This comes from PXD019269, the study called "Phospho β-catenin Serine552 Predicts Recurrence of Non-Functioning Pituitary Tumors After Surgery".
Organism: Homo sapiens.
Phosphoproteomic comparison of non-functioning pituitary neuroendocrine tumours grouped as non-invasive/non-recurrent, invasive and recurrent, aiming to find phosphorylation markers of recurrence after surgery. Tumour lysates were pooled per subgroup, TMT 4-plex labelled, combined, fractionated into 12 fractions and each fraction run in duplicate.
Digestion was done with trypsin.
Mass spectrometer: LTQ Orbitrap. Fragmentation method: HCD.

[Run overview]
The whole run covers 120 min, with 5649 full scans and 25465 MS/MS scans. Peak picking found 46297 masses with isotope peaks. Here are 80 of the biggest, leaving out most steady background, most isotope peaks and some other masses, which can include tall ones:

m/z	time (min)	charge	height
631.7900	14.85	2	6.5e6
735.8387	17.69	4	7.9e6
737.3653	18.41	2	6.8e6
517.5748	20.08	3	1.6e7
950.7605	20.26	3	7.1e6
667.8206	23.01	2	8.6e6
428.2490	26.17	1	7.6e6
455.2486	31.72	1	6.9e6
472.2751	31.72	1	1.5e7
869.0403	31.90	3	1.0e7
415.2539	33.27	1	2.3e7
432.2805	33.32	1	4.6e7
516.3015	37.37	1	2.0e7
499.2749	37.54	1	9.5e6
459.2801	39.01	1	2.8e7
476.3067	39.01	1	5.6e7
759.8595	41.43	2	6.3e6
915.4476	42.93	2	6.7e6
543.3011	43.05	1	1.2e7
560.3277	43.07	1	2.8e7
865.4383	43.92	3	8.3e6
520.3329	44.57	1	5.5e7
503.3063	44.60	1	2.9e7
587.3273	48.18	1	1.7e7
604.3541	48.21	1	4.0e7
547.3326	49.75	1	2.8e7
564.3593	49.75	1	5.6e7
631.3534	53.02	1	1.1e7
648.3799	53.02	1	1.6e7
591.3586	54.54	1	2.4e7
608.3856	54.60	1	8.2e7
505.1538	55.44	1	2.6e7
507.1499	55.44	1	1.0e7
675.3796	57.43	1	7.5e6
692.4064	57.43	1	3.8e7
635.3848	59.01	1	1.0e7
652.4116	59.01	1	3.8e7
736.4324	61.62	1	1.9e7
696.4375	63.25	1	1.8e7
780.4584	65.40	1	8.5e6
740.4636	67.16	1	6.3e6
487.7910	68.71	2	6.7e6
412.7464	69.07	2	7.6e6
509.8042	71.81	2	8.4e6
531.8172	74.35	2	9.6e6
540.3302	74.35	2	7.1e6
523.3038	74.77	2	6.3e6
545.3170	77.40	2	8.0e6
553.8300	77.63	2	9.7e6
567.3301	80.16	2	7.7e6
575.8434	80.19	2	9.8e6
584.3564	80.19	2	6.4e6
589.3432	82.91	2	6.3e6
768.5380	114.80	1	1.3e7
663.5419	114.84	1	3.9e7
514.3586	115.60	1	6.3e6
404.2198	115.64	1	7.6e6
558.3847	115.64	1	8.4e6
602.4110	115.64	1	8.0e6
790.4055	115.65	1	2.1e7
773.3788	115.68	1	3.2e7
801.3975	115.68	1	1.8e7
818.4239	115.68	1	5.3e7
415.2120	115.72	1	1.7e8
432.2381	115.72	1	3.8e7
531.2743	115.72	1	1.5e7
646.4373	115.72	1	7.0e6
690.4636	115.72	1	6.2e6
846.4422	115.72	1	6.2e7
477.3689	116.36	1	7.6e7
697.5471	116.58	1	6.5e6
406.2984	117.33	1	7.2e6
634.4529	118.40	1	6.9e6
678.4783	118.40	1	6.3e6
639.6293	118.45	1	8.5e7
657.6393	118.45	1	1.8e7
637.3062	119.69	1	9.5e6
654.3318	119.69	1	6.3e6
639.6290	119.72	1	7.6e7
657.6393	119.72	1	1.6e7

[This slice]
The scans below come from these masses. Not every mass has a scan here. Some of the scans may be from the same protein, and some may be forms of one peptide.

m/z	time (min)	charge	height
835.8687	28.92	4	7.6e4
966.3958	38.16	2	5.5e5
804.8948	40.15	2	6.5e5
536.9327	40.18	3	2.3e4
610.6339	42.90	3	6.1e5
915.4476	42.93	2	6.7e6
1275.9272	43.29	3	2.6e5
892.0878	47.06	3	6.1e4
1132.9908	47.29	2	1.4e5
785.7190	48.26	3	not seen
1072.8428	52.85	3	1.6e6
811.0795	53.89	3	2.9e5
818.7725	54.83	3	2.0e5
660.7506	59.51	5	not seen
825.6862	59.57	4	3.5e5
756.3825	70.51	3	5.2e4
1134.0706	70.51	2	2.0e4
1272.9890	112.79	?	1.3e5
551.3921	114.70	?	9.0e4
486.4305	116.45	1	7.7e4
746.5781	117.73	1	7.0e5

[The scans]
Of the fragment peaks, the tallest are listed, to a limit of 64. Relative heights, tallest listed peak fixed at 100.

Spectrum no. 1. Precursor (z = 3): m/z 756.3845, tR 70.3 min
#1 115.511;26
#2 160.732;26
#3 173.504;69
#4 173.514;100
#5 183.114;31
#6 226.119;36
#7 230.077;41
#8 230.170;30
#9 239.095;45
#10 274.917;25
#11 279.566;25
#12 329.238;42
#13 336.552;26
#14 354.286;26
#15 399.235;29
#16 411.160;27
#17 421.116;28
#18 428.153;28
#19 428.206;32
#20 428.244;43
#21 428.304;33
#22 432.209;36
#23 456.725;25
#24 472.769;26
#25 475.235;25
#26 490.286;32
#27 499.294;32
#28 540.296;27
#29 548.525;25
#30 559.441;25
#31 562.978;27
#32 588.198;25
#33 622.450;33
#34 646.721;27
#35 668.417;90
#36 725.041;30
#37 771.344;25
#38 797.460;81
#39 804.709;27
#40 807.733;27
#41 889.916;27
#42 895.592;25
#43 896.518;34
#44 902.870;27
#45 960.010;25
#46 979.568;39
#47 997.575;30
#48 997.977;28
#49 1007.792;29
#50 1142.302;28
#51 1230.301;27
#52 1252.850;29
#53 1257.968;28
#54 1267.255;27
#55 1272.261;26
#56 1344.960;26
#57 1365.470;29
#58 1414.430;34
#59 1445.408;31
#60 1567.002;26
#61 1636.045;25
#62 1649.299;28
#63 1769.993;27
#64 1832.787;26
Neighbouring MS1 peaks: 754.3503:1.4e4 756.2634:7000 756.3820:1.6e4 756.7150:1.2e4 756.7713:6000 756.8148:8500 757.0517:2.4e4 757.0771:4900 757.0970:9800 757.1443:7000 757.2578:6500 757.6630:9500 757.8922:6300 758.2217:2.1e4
Peptide call: [+229.1629]-VPEIEVTVEGPNNNNPQTS (very likely, 90%)
Source protein: General transcription factor II-I (GTF2I, P78347)
Fragment matches: 668.417 [b4] | 797.460 [b5] | 329.238 [b1] | 979.568 [b7-H2O] | 432.209 [y4] | 997.575 [b7] | 230.170 [whole tag]

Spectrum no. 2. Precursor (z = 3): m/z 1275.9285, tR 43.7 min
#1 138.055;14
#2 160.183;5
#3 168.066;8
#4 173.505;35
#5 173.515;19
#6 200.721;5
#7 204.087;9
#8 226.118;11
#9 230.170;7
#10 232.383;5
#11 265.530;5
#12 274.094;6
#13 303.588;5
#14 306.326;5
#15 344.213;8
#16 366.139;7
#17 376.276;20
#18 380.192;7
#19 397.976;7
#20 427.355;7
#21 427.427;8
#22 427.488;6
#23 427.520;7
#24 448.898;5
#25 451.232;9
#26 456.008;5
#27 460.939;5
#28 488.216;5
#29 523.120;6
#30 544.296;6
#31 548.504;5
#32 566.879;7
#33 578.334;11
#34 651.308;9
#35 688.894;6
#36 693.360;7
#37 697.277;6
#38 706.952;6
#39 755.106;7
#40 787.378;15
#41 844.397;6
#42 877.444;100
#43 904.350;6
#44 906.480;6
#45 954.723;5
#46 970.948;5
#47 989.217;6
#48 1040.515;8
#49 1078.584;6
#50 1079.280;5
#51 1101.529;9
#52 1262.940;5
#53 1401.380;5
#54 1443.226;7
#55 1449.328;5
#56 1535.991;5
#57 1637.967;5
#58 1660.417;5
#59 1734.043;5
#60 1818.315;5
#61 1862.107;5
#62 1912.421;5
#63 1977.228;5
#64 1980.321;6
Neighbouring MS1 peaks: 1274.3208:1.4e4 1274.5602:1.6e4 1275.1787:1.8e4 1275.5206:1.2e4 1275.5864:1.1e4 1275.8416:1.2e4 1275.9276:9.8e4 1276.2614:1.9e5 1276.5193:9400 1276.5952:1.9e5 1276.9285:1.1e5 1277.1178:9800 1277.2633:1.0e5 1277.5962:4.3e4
Peptide call: [+229.1629]-NAEQN[+0.9840]GPVDGQGDNPGPQAAEQGTDTAVPSDSDK[+229.1629] (very likely, 85%)
Source protein: Heat shock 70 kDa protein 4 (HSPA4, P34932)
Fragment matches: 877.444 [y6] | 376.276 [y1] | 787.378 [b5] | 578.334 [y3] | 451.232 [internal PGPQA] | 1040.515 [b8] | 344.213 [b1] | 380.192 [internal PGPQ] | 693.360 [y4] | 230.170 [whole tag] | 844.397 [b6] | 544.296 [b3]

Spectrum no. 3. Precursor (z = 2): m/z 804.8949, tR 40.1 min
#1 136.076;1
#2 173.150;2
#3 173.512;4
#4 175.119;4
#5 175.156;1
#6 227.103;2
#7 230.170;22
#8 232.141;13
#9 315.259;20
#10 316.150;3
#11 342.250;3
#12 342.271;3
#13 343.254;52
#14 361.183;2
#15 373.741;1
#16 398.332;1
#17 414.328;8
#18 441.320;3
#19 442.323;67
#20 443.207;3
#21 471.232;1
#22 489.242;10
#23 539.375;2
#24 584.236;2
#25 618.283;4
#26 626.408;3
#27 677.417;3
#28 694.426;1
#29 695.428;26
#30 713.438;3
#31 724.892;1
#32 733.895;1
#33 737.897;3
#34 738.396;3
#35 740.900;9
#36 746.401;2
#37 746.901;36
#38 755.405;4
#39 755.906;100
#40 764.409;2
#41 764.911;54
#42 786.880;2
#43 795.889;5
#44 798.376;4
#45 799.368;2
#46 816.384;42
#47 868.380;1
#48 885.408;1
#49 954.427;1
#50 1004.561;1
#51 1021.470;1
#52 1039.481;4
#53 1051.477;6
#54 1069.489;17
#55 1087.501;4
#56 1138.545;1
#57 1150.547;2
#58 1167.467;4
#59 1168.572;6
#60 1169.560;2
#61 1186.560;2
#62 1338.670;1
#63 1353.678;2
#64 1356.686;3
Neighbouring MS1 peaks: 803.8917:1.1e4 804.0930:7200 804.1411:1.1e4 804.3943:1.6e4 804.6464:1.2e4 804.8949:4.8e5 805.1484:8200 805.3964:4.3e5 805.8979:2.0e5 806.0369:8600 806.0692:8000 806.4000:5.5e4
Peptide call: [+229.1629]-IVPSS[+79.9663]PTEQEGR (near certain, 99%)
Source protein: TP53-binding protein 1 (TP53BP1, Q12888)
Fragment matches: 755.906 [prec-H3PO4++] | 442.323 [b2] | 343.254 [b1] | 816.384 [y7] | 695.428 [b5-H3PO4] | 230.170 [whole tag] | 315.259 [a1] | 1069.489 [y10-H3PO4] | 232.141 [y2] | 489.242 [y4] | 414.328 [a2] | 795.889 [prec-H2O++] | 618.283 [y5] | 175.119 [y1] | 1167.467 [y10] | 798.376 [y7-H2O] | 626.408 [b4] | 443.207 [y8-H3PO4++] | 584.236 [y10++] | 361.183 [y3] | 539.375 [b3] | 885.408 [y8-H3PO4] | 471.232 [y4-H2O]

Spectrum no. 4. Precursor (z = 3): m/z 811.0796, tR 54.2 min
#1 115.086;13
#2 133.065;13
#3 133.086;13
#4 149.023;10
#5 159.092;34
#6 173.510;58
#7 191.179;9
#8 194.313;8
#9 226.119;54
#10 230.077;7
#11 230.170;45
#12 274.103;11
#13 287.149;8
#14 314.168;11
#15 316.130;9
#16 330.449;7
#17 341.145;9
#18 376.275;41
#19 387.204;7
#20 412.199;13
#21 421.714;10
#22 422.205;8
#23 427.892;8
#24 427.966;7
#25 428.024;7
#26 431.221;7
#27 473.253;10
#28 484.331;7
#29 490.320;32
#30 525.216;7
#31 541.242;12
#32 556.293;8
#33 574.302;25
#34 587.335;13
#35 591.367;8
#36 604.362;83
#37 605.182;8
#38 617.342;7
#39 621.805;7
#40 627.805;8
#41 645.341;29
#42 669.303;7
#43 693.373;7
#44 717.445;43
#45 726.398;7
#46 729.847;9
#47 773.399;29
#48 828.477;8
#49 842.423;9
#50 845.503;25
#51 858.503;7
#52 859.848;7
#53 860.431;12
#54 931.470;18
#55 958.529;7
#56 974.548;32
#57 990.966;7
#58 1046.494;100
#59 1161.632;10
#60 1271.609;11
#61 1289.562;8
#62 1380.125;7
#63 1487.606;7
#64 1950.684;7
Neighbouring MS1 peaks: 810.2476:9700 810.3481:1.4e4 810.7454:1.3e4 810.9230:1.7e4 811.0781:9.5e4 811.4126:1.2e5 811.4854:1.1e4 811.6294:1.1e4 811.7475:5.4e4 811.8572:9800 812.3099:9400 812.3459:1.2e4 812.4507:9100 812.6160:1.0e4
Peptide call: [+229.1629]-GGETAQSADPQWEQLNNK[+229.1629] (near certain, 99%)
Source protein: Heparin cofactor 2 (SERPIND1, P05546)
Fragment matches: 1046.494 [b9] | 604.362 [y3] | 226.119 [internal PQ] | 230.170 [whole tag] | 717.445 [y4] | 376.275 [y1] | 159.092 [imm W] | 974.548 [y6] | 490.320 [y2] | 773.399 [b6] | 645.341 [b5] | 845.503 [y5] | 574.302 [b4] | 931.470 [b8] | 587.335 [y3-NH3] | 412.199 [internal PQW] | 860.431 [b7] | 541.242 [internal PQWE] | 274.103 [internal SAD] | 1271.609 [b11] | 473.253 [b3] | 316.130 [internal WE] | 341.145 [internal DPQ] | 842.423 [b7-H2O] | 556.293 [b4-H2O] | 828.477 [y5-NH3] | 617.342 [a5] | 693.373 [y9++] | 669.303 [internal PQWEQ]

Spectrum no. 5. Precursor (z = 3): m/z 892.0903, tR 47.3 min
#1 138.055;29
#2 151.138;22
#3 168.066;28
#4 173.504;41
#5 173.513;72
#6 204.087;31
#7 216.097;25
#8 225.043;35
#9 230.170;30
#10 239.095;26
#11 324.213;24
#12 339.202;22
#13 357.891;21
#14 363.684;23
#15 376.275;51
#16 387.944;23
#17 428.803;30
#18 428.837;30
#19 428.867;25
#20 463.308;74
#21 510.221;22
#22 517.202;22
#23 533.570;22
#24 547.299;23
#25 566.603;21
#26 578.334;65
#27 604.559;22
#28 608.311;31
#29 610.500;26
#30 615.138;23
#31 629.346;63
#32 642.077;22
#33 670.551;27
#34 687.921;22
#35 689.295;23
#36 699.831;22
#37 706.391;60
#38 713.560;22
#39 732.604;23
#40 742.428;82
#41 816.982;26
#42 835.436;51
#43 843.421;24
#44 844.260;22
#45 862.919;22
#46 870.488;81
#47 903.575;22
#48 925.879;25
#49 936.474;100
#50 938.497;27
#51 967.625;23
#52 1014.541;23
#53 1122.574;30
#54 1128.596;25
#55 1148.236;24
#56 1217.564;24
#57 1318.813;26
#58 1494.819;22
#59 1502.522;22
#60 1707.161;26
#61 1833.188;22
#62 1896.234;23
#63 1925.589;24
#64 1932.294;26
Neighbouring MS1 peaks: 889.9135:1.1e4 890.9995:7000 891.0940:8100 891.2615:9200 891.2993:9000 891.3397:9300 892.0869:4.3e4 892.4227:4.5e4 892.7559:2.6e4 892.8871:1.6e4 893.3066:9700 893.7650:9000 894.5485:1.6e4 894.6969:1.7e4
Peptide call: [+229.1629]-VDNALQSGNSQES[+79.9663]VTEQDSK[+229.1629] (toss-up, 55%) / [+229.1629]-VDNALQSGNS[+79.9663]QESVTEQDSK[+229.1629] (toss-up, 45%)
Localization is not certain.
Source protein: Immunoglobulin kappa constant (IGKC, P01834) (or a close relative)
Fragment matches (first sequence): 936.474 [y6] | 742.428 [b5] | 870.488 [b6] | 463.308 [y2] | 578.334 [y3] | 629.346 [b4] | 706.391 [y4] | 376.275 [y1] | 835.436 [y5] | 230.170 [whole tag] | 1014.541 [b8]

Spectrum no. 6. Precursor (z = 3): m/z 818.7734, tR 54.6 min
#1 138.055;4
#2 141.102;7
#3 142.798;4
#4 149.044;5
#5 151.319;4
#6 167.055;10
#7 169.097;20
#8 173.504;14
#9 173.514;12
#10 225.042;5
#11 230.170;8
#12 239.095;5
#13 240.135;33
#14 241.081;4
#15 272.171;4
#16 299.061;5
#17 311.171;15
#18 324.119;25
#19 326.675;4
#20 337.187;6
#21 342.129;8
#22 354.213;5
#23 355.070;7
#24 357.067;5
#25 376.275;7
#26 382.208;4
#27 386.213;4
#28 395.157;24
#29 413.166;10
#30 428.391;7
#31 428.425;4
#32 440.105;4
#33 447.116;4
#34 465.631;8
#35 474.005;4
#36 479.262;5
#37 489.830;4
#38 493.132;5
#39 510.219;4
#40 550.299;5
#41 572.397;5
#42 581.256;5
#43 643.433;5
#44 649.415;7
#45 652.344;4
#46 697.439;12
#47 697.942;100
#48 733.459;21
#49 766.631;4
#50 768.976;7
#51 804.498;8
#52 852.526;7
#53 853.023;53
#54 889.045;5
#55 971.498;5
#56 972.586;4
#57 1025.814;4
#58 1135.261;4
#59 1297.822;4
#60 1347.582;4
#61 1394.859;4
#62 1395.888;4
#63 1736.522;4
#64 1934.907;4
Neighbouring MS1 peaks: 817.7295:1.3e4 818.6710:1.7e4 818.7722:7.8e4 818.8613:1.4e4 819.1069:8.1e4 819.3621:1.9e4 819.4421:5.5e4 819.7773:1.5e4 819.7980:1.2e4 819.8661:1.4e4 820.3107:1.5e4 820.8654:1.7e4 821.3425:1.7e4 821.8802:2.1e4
Peptide call: [+42.0106]-S[+79.9663]ETAPAAPAAAPPAEK[+229.1629]APVK[+229.1629] (likely, 80%) / [+42.0106]-SET[+79.9663]APAAPAAAPPAEK[+229.1629]APVK[+229.1629] (long shot, 20%)
Localization is not certain.
Source protein: Histone H1.2 (H1-2, P16403)
Fragment matches (first sequence): 697.942 [y9++] | 853.023 [y13++] | 240.135 [internal APA] | 733.459 [y10++] | 169.097 [internal AP] | 311.171 [internal APAA] | 413.166 [b4-H3PO4] | 342.129 [b3-H3PO4] | 230.170 [whole tag] | 804.498 [y12++] | 649.415 [y8++] | 141.102 [internal AP-CO] | 376.275 [y1] | 768.976 [y11++] | 337.187 [internal PAAP] | 493.132 [b4-H2O] | 581.256 [b6-H3PO4] | 572.397 [y3] | 479.262 [internal PAAPAA] | 643.433 [y4] | 972.586 [y16++] | 440.105 [b3] | 1297.822 [y8] | 241.081 [b2-H3PO4] | 510.219 [b5-H3PO4]

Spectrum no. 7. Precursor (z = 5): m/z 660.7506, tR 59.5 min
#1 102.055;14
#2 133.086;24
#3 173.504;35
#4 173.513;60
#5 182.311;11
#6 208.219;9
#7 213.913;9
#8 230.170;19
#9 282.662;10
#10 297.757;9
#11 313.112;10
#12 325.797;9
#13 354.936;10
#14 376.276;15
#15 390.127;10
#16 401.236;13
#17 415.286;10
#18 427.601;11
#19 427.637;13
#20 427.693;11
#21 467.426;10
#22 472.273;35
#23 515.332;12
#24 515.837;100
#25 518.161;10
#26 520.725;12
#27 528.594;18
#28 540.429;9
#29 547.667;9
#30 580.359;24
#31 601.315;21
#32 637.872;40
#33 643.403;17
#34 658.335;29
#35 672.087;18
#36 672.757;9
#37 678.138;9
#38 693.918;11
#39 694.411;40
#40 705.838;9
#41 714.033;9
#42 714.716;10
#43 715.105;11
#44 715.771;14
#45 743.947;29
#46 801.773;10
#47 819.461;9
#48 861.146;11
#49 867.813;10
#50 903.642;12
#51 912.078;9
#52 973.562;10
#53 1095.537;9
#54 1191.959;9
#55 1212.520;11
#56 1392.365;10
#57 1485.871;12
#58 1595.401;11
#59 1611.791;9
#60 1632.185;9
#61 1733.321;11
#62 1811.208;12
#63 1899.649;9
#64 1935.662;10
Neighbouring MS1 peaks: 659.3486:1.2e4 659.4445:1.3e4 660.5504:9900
Peptide call: [+229.1629]-GNAEGSS[+79.9663]DEEGK[+229.1629]LVIDEPAK[+229.1629]EK[+229.1629] as its M+1 isotope (toss-up, 50%) / [+229.1629]-GNAEGS[+79.9663]SDEEGK[+229.1629]LVIDEPAK[+229.1629]EK[+229.1629] as its M+1 isotope (toss-up, 45%)
Localization is not certain.
Source protein: Hepatoma-derived growth factor (HDGF, P51858)
Fragment matches (first sequence): 515.837 [y5++] | 694.411 [y8++] | 637.872 [y7++] | 472.273 [b3] | 658.335 [b5] | 743.947 [y9++] | 580.359 [y6++] | 601.315 [b4] | 230.170 [whole tag] | 672.087 [y12+++] | 376.276 [y1] | 102.055 [imm E] | 401.236 [b2] | 715.105 [y13+++]

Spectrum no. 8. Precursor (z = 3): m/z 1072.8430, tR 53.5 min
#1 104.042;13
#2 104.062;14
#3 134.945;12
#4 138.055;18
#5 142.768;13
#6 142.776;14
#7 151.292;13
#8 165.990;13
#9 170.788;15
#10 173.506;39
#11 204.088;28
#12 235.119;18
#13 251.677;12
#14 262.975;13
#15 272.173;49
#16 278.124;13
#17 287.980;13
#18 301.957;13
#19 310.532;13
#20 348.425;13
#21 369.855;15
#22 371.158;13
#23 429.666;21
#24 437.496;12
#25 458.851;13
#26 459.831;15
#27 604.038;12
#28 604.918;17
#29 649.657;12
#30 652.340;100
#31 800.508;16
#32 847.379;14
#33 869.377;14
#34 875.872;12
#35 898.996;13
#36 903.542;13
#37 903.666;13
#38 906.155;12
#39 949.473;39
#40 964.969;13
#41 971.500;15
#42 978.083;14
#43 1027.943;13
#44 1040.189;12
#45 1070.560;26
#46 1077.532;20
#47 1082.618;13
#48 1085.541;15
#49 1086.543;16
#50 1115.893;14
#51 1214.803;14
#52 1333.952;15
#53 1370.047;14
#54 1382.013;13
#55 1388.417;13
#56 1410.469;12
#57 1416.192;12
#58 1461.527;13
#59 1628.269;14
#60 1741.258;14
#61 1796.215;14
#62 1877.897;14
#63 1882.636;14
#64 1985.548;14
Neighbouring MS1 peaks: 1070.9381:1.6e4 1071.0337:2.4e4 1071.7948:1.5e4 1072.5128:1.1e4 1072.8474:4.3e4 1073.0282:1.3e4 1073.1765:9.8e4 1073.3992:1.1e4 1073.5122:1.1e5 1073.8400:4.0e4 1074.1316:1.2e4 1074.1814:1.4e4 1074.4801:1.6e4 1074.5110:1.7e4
Peptide call: [+42.0106]-ADANK[+229.1629]AEVPGATGGDS[+79.9663]PHLQPAEPPGEPR (likely, 80%) / [+42.0106]-ADANK[+229.1629]AEVPGAT[+79.9663]GGDSPHLQPAEPPGEPR (long shot, 5%)
Localization is not certain.
Source protein: Myelin expression factor 2 (MYEF2, Q9P2K5)
Fragment matches (first sequence): 652.340 [y6] | 272.173 [y2] | 949.473 [y9] | 1070.560 [b8] | 1077.532 [y10] | 971.500 [b7] | 1085.541 [b20-H3PO4++] | 964.969 [b18-H3PO4++] | 1040.189 [prec-H3PO4+++]

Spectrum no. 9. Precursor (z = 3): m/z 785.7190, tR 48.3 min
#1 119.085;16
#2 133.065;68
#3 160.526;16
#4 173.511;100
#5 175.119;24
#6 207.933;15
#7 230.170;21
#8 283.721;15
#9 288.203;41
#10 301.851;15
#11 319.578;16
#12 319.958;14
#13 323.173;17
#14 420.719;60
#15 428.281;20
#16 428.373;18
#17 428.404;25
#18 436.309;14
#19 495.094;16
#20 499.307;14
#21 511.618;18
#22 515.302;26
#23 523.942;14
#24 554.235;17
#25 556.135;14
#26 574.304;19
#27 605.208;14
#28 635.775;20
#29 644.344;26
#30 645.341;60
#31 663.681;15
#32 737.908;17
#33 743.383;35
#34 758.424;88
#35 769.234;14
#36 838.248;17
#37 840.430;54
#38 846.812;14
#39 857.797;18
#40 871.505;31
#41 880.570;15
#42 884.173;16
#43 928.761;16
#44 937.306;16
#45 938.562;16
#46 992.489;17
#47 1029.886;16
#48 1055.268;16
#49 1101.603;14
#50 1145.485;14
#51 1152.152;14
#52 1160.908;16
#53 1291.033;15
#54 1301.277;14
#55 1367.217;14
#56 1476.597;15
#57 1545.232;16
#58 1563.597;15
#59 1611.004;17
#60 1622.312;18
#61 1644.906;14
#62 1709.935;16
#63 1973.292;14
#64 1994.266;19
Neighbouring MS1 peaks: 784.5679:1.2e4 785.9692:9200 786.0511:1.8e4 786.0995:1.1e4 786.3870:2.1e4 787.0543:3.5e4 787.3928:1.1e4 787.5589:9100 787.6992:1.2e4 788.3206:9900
Peptide call: [+229.1629]-AGTDALLSTSTST[+79.9663]PPQQNTR (long shot, 20%) / [+229.1629]-AGTDALLSTSTS[+79.9663]TPPQQNTR (long shot, 20%) / [+229.1629]-AGTDALLSTS[+79.9663]TSTPPQQNTR (long shot, 15%) / [+229.1629]-AGTDALLS[+79.9663]TSTSTPPQQNTR (long shot, 15%)
Localization is not certain.
Source protein: Tau-tubulin kinase 1 (TTBK1, Q5TCY1), if the peptide is right
Fragment matches (first sequence): 758.424 [b6] | 645.341 [b5] | 420.719 [y7++] | 840.430 [y7] | 743.383 [y6] | 871.505 [b7] | 175.119 [y1] | 230.170 [whole tag] | 574.304 [b4] | 323.173 [internal PPQ]

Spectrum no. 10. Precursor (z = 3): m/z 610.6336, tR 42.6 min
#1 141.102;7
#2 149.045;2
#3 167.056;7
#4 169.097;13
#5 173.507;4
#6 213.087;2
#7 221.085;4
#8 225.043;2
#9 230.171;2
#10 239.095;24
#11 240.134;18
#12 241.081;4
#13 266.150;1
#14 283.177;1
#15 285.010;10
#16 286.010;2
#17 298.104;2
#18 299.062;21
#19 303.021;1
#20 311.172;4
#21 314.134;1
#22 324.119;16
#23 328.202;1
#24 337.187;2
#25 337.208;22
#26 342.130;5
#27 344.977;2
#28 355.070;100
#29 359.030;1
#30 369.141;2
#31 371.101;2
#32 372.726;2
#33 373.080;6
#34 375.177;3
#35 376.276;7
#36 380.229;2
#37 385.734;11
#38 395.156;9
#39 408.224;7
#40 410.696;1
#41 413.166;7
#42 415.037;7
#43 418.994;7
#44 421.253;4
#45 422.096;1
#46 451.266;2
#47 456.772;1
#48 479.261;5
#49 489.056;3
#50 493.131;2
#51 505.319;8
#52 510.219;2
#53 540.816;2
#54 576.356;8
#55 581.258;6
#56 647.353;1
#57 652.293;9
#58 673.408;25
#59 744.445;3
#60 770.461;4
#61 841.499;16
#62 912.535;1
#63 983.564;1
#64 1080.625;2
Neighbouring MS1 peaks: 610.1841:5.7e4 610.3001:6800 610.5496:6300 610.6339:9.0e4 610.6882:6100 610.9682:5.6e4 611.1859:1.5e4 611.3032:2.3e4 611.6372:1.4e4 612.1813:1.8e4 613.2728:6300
Peptide call: [+42.0106]-S[+79.9663]ETAPAAPAAAPPAEK[+229.1629] (very likely, 90%) / [+42.0106]-SET[+79.9663]APAAPAAAPPAEK[+229.1629] (long shot, 5%)
Localization is not certain.
Source protein: Histone H1.2 (H1-2, P16403)
Fragment matches (first sequence): 673.408 [y4] | 337.208 [y4++] | 240.134 [internal APA] | 841.499 [y6] | 385.734 [y5++] | 652.293 [b7-H3PO4] | 505.319 [y2] | 576.356 [y3] | 413.166 [b4-H3PO4] | 376.276 [y1] | 408.224 [internal PAAPA] | 581.258 [b6-H3PO4] | 479.261 [internal PAAPAA] | 342.130 [b3-H3PO4] | 241.081 [b2-H3PO4] | 770.461 [y5] | 311.172 [internal APAA] | 421.253 [y6++] | 540.816 [y9++] | 337.187 [internal PAAP] | 493.131 [b4-H2O] | 510.219 [b5-H3PO4] | 230.171 [whole tag] | 1080.625 [y9] | 422.096 [b3-H2O] | 456.772 [y7++] | 983.564 [y8] | 266.150 [internal APP] | 328.202 [y4-H2O++] | 912.535 [y7]

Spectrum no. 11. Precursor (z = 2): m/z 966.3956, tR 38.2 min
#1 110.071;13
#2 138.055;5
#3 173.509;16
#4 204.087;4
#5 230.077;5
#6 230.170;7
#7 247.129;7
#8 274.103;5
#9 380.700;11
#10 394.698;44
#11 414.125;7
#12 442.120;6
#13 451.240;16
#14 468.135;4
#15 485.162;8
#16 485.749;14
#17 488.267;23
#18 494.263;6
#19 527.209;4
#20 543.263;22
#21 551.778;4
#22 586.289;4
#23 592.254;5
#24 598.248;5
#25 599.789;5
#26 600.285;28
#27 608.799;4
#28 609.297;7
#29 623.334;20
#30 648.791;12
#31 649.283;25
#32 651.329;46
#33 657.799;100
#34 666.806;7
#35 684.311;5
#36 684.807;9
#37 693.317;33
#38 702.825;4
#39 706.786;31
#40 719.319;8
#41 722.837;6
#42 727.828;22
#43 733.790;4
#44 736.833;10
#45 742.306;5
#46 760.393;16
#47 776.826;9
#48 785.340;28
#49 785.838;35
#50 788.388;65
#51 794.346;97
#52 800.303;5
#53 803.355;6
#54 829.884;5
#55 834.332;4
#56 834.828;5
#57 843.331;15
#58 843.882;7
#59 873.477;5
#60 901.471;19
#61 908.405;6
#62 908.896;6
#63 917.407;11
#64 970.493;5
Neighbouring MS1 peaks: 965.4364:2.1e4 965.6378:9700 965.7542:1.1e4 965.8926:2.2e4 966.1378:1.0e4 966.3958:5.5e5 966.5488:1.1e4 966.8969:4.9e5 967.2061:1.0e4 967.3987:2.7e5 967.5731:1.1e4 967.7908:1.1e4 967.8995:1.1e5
Peptide call: [+229.1629]-GSNYHLS[+79.9663]DNDASDVE (near certain, 99%)
Source protein: Proton myo-inositol cotransporter (SLC2A13, Q96QE2)
Fragment matches: 657.799 [b10-H3PO4++] | 794.346 [b13-H3PO4++] | 788.388 [b5] | 651.329 [b4] | 693.317 [b11-H3PO4++] | 706.786 [b10++] | 600.285 [b9-H3PO4++] | 488.267 [b3] | 543.263 [b8-H3PO4++] | 623.334 [a4] | 901.471 [b6] | 760.393 [a5] | 843.331 [b13++] | 485.749 [b7-H3PO4++] | 110.071 [imm H] | 917.407 [prec-H3PO4++] | 736.833 [b12-H3PO4++] | 247.129 [y2] | 230.170 [whole tag] | 843.882 [b14-H3PO4++] | 742.306 [b11++] | 834.828 [b13-NH3++] | 970.493 [b7-H3PO4] | 592.254 [b8++] | 873.477 [a6] | 230.077 [internal DN] | 274.103 [internal DAS] | 834.332 [b13-H2O++] | 733.790 [b11-NH3++]

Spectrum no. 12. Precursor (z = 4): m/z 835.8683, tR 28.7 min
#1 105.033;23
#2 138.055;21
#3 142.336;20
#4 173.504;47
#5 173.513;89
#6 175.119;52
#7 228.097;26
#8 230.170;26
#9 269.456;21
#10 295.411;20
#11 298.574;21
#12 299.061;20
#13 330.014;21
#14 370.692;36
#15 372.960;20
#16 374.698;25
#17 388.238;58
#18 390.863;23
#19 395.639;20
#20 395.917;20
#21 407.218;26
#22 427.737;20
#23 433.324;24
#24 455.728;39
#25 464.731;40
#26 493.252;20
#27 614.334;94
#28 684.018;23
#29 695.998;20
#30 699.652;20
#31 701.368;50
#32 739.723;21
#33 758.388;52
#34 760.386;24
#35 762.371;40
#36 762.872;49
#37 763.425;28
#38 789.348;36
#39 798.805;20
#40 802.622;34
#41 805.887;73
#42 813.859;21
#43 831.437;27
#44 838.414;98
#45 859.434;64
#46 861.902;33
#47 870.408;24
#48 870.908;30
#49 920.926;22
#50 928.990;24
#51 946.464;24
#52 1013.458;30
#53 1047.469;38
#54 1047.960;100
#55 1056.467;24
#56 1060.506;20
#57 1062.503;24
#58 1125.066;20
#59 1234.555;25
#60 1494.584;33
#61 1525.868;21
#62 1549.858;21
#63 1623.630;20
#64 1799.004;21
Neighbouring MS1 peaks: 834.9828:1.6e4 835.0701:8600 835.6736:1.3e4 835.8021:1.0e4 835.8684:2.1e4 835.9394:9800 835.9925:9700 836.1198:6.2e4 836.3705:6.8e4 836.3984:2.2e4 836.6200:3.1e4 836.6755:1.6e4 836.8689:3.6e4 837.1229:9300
Peptide call: [+229.1629]-GTPESGTSGQS[+79.9663]SDTESGYLQSHPQHSVDR (toss-up, 45%) / [+229.1629]-GTPESGTSGQSS[+79.9663]DTESGYLQSHPQHSVDR (toss-up, 40%) / [+229.1629]-GTPESGTS[+79.9663]GQSSDTESGYLQSHPQHSVDR (long shot, 10%)
Localization is not certain.
Source protein: Zinc finger and BTB domain-containing protein 20 (ZBTB20, Q9HC78)
Fragment matches (first sequence): 838.414 [y7] | 614.334 [b4] | 805.887 [y14++] | 859.434 [b7] | 388.238 [b2] | 758.388 [b6] | 175.119 [y1] | 701.368 [b5] | 762.872 [y13++ iso1] | 762.371 [y13++] | 861.902 [y15-NH3++] | 870.908 [y15++ iso1] | 1013.458 [y18-NH3++] | 831.437 [a7] | 230.170 [whole tag] | 870.408 [y15++] | 1062.503 [y9] | 946.464 [b8] | 1056.467 [y19-H3PO4++] | 920.926 [y16++]

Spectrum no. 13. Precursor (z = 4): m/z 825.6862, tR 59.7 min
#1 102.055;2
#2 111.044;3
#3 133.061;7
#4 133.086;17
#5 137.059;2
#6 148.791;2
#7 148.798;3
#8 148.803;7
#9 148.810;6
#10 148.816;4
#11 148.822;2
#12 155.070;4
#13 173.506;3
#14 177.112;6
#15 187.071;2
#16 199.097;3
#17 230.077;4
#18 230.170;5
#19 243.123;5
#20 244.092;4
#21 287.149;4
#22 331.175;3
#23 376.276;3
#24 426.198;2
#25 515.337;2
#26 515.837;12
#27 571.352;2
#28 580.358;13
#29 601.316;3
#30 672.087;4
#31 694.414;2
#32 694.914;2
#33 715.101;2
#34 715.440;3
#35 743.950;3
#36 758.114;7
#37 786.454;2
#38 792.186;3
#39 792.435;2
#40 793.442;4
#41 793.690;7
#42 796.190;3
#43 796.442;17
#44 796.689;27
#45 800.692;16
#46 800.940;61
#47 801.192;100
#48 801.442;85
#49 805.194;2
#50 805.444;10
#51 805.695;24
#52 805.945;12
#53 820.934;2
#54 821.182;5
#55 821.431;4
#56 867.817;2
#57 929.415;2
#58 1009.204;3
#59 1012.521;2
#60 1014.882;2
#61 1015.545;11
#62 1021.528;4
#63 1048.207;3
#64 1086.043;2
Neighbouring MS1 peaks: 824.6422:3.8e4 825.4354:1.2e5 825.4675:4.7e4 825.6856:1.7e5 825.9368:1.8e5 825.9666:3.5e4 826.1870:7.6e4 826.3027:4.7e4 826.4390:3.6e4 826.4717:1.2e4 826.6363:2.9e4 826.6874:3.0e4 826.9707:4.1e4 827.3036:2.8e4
Peptide call: [+229.1629]-GNAEGS[+79.9663]SDEEGK[+229.1629]LVIDEPAK[+229.1629]EK[+229.1629] as its M+1 isotope (toss-up, 50%) / [+229.1629]-GNAEGSS[+79.9663]DEEGK[+229.1629]LVIDEPAK[+229.1629]EK[+229.1629] as its M+1 isotope (long shot, 35%)
Localization is not certain.
Source protein: Hepatoma-derived growth factor (HDGF, P51858)
Fragment matches (first sequence): 801.192 [prec-H3PO4++++ iso1] | 801.442 [prec-H3PO4++++ iso2] | 800.940 [prec-H3PO4++++] | 580.358 [y6++] | 515.837 [y5++] | 758.114 [y14+++] | 821.182 [prec-NH3++++] | 230.170 [whole tag] | 1021.528 [b16-H3PO4++] | 672.087 [y12+++] | 821.431 [prec-NH3++++ iso1] | 601.316 [b4] | 715.440 [y13+++ iso1] | 743.950 [y9++] | 376.276 [y1] | 571.352 [y6-H2O++] | 820.934 [prec-H2O++++] | 694.914 [y8++ iso1] | 1086.043 [b17-H3PO4++] | 929.415 [b8-H3PO4] | 694.414 [y8++] | 102.055 [imm E] | 715.101 [y13+++]

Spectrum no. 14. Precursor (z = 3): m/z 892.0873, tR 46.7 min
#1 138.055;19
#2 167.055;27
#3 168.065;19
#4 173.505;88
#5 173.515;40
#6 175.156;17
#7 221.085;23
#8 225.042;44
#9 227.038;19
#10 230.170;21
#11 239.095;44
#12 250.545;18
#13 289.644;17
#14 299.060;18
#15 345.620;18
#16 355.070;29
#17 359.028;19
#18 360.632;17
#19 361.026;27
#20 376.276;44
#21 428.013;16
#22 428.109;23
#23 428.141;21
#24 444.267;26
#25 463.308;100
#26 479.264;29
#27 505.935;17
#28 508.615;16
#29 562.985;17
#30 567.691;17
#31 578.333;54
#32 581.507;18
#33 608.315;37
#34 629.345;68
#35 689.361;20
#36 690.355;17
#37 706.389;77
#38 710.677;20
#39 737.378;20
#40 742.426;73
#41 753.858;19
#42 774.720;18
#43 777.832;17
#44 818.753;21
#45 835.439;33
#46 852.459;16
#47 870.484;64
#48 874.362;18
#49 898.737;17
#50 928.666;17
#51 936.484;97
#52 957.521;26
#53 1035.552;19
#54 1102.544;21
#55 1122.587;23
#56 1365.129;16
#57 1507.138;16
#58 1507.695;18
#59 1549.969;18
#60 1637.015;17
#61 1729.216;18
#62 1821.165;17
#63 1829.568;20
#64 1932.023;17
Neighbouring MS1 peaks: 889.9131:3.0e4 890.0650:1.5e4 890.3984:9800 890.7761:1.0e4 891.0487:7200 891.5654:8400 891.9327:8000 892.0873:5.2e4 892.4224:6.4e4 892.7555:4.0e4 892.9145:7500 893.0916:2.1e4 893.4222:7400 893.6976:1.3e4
Peptide call: [+229.1629]-VDNALQSGNS[+79.9663]QESVTEQDSK[+229.1629] (very likely, 90%) / [+229.1629]-VDNALQSGNSQES[+79.9663]VTEQDSK[+229.1629] (long shot, 10%)
Localization is not certain.
Source protein: Immunoglobulin kappa constant (IGKC, P01834) (or a close relative)
Fragment matches (first sequence): 463.308 [y2] | 936.484 [y6] | 706.389 [y4] | 742.426 [b5] | 629.345 [b4] | 870.484 [b6] | 578.333 [y3] | 376.276 [y1] | 835.439 [y5] | 957.521 [b7] | 444.267 [b2] | 1122.587 [y8] | 230.170 [whole tag] | 689.361 [y4-NH3] | 1035.552 [y7] | 690.355 [y10++]

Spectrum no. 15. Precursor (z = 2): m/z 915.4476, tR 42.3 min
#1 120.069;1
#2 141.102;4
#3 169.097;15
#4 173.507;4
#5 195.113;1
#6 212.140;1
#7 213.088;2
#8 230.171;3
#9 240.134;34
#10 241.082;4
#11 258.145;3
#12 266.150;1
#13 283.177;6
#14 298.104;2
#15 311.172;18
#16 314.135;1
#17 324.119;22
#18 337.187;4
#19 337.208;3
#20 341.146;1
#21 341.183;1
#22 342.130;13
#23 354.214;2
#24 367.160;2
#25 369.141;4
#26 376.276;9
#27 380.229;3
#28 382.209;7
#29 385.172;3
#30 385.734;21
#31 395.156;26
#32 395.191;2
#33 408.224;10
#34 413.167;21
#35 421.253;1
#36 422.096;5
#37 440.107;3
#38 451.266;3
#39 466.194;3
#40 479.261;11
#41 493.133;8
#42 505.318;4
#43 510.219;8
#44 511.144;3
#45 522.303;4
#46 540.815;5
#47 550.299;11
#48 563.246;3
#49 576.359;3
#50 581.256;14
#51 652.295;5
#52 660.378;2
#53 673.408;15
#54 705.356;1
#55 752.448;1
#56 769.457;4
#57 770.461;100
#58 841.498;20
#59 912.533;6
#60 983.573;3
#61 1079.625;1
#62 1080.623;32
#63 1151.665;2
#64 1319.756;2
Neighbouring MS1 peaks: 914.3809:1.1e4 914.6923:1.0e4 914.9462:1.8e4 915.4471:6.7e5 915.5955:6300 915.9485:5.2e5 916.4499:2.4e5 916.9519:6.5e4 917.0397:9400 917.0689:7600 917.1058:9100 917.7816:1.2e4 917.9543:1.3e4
The same neutral mass as scan 10, in a different charge state and at about the same time. The peaks in common include scan 10's y3, y4, y5, y6, y7, y8, y9 and y9++.
Peptide call: [+42.0106]-S[+79.9663]ETAPAAPAAAPPAEK[+229.1629] (very likely, 90%) / [+42.0106]-SET[+79.9663]APAAPAAAPPAEK[+229.1629] (long shot, 10%)
Localization is not certain.
Source protein: Histone H1.2 (H1-2, P16403)
Fragment matches (first sequence): 770.461 [y5] | 240.134 [internal APA] | 1080.623 [y9] | 413.167 [b4-H3PO4] | 841.498 [y6] | 311.172 [internal APAA] | 169.097 [internal AP] | 673.408 [y4] | 581.256 [b6-H3PO4] | 342.130 [b3-H3PO4] | 479.261 [internal PAAPAA] | 408.224 [internal PAAPA] | 376.276 [y1] | 510.219 [b5-H3PO4] | 493.133 [b4-H2O] | 912.533 [y7] | 652.295 [b7-H3PO4] | 540.815 [y9++] | 422.096 [b3-H2O] | 505.318 [y2] | 337.187 [internal PAAP] | 241.082 [b2-H3PO4] | 141.102 [internal AP-CO] | 230.171 [whole tag] | 576.359 [y3] | 983.573 [y8] | 511.144 [b4] | 440.107 [b3] | 395.191 [internal PPAE] | 660.378 [y12++] | 1151.665 [y10] | 1319.756 [y12] | 266.150 [internal APP] | 752.448 [y5-H2O] | 195.113 [internal PP] | 341.183 [internal TAPA]

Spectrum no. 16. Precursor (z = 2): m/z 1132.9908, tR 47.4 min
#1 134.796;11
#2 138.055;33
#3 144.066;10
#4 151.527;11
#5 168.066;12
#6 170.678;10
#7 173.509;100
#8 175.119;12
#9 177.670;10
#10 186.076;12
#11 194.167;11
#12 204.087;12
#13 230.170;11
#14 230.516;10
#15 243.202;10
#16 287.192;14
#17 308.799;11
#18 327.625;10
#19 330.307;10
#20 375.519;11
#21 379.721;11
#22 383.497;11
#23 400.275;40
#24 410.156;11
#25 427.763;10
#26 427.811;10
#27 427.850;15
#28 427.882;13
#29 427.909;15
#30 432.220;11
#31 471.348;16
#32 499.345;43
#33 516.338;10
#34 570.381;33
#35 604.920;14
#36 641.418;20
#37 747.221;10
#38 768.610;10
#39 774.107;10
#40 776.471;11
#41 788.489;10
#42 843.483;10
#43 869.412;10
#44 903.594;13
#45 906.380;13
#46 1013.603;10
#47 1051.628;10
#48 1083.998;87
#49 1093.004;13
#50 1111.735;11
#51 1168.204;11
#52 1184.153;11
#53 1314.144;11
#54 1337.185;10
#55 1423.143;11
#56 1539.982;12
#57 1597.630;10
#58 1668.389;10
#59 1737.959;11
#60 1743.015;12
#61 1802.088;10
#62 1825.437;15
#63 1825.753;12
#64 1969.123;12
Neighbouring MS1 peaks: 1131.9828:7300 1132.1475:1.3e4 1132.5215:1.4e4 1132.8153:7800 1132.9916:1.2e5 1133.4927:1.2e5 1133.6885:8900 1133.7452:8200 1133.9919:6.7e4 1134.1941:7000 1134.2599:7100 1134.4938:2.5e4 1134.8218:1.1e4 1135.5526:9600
Peptide call: [+229.1629]-GLVAAYS[+79.9663]GESDSEEEQER (toss-up, 60%) / [+229.1629]-GLVAAYSGES[+79.9663]DSEEEQER (long shot, 15%) / [+229.1629]-GLVAAY[+79.9663]SGESDSEEEQER (long shot, 10%)
Localization is not certain.
Source protein: RNA-binding protein 10 (RBM10, P98175)
Fragment matches (first sequence): 1083.998 [prec-H3PO4++] | 499.345 [b3] | 400.275 [b2] | 570.381 [b4] | 641.418 [b5] | 471.348 [a3] | 287.192 [b1] | 906.380 [y7] | 175.119 [y1] | 432.220 [y3] | 230.170 [whole tag] | 1597.630 [y14-H3PO4]

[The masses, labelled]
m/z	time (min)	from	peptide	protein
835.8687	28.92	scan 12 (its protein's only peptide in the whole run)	[+229.1629]-GTPESGTSGQS[+79.9663]SDTESGYLQSHPQHSVDR (site uncertain)	ZBTB20 (rests on one peptide)
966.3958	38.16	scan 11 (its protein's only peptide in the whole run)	[+229.1629]-GSNYHLS[+79.9663]DNDASDVE	SLC2A13 (rests on one peptide)
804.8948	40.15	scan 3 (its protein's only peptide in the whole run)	[+229.1629]-IVPSS[+79.9663]PTEQEGR	TP53BP1 (rests on one peptide)
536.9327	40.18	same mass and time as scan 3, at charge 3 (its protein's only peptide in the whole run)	[+229.1629]-IVPSS[+79.9663]PTEQEGR	TP53BP1 (rests on one peptide)
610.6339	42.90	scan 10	[+42.0106]-S[+79.9663]ETAPAAPAAAPPAEK[+229.1629] (site uncertain)	H1-2
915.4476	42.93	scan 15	[+42.0106]-S[+79.9663]ETAPAAPAAAPPAEK[+229.1629] (site uncertain)	H1-2
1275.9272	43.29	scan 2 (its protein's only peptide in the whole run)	[+229.1629]-NAEQN[+0.9840]GPVDGQGDNPGPQAAEQGTDTAVPSDSDK[+229.1629]	HSPA4 (rests on one peptide)
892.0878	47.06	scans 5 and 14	[+229.1629]-VDNALQSGNS[+79.9663]QESVTEQDSK[+229.1629] (site uncertain)	IGKC (or a close relative)
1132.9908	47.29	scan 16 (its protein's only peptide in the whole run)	[+229.1629]-GLVAAYS[+79.9663]GESDSEEEQER (site uncertain)	RBM10 (rests on one peptide)
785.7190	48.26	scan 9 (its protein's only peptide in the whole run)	[+229.1629]-AGTDALLSTSTST[+79.9663]PPQQNTR (only a guess)	TTBK1, if the peptide is right (rests on one peptide)
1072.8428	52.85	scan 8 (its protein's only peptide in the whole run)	[+42.0106]-ADANK[+229.1629]AEVPGATGGDS[+79.9663]PHLQPAEPPGEPR (site uncertain)	MYEF2 (rests on one peptide)
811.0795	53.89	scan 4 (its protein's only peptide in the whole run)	[+229.1629]-GGETAQSADPQWEQLNNK[+229.1629]	SERPIND1 (rests on one peptide)
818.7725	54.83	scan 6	[+42.0106]-S[+79.9663]ETAPAAPAAAPPAEK[+229.1629]APVK[+229.1629] (site uncertain)	H1-2
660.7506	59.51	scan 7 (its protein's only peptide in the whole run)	[+229.1629]-GNAEGSS[+79.9663]DEEGK[+229.1629]LVIDEPAK[+229.1629]EK[+229.1629] as its M+1 isotope (site uncertain)	HDGF (rests on one peptide)
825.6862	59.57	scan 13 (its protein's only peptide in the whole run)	[+229.1629]-GNAEGS[+79.9663]SDEEGK[+229.1629]LVIDEPAK[+229.1629]EK[+229.1629] as its M+1 isotope (site uncertain)	HDGF (rests on one peptide)
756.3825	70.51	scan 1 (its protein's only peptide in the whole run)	[+229.1629]-VPEIEVTVEGPNNNNPQTS	GTF2I (rests on one peptide)
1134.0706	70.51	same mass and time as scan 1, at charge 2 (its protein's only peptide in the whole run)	[+229.1629]-VPEIEVTVEGPNNNNPQTS	GTF2I (rests on one peptide)
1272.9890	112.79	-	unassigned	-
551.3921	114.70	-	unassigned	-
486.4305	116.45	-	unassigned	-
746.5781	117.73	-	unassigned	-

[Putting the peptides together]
- Scans 6, 10 and 15: 2 peptides of Histone H1.2 (H1-2, P16403). These scans cover residues 2-21 of its 213 residues.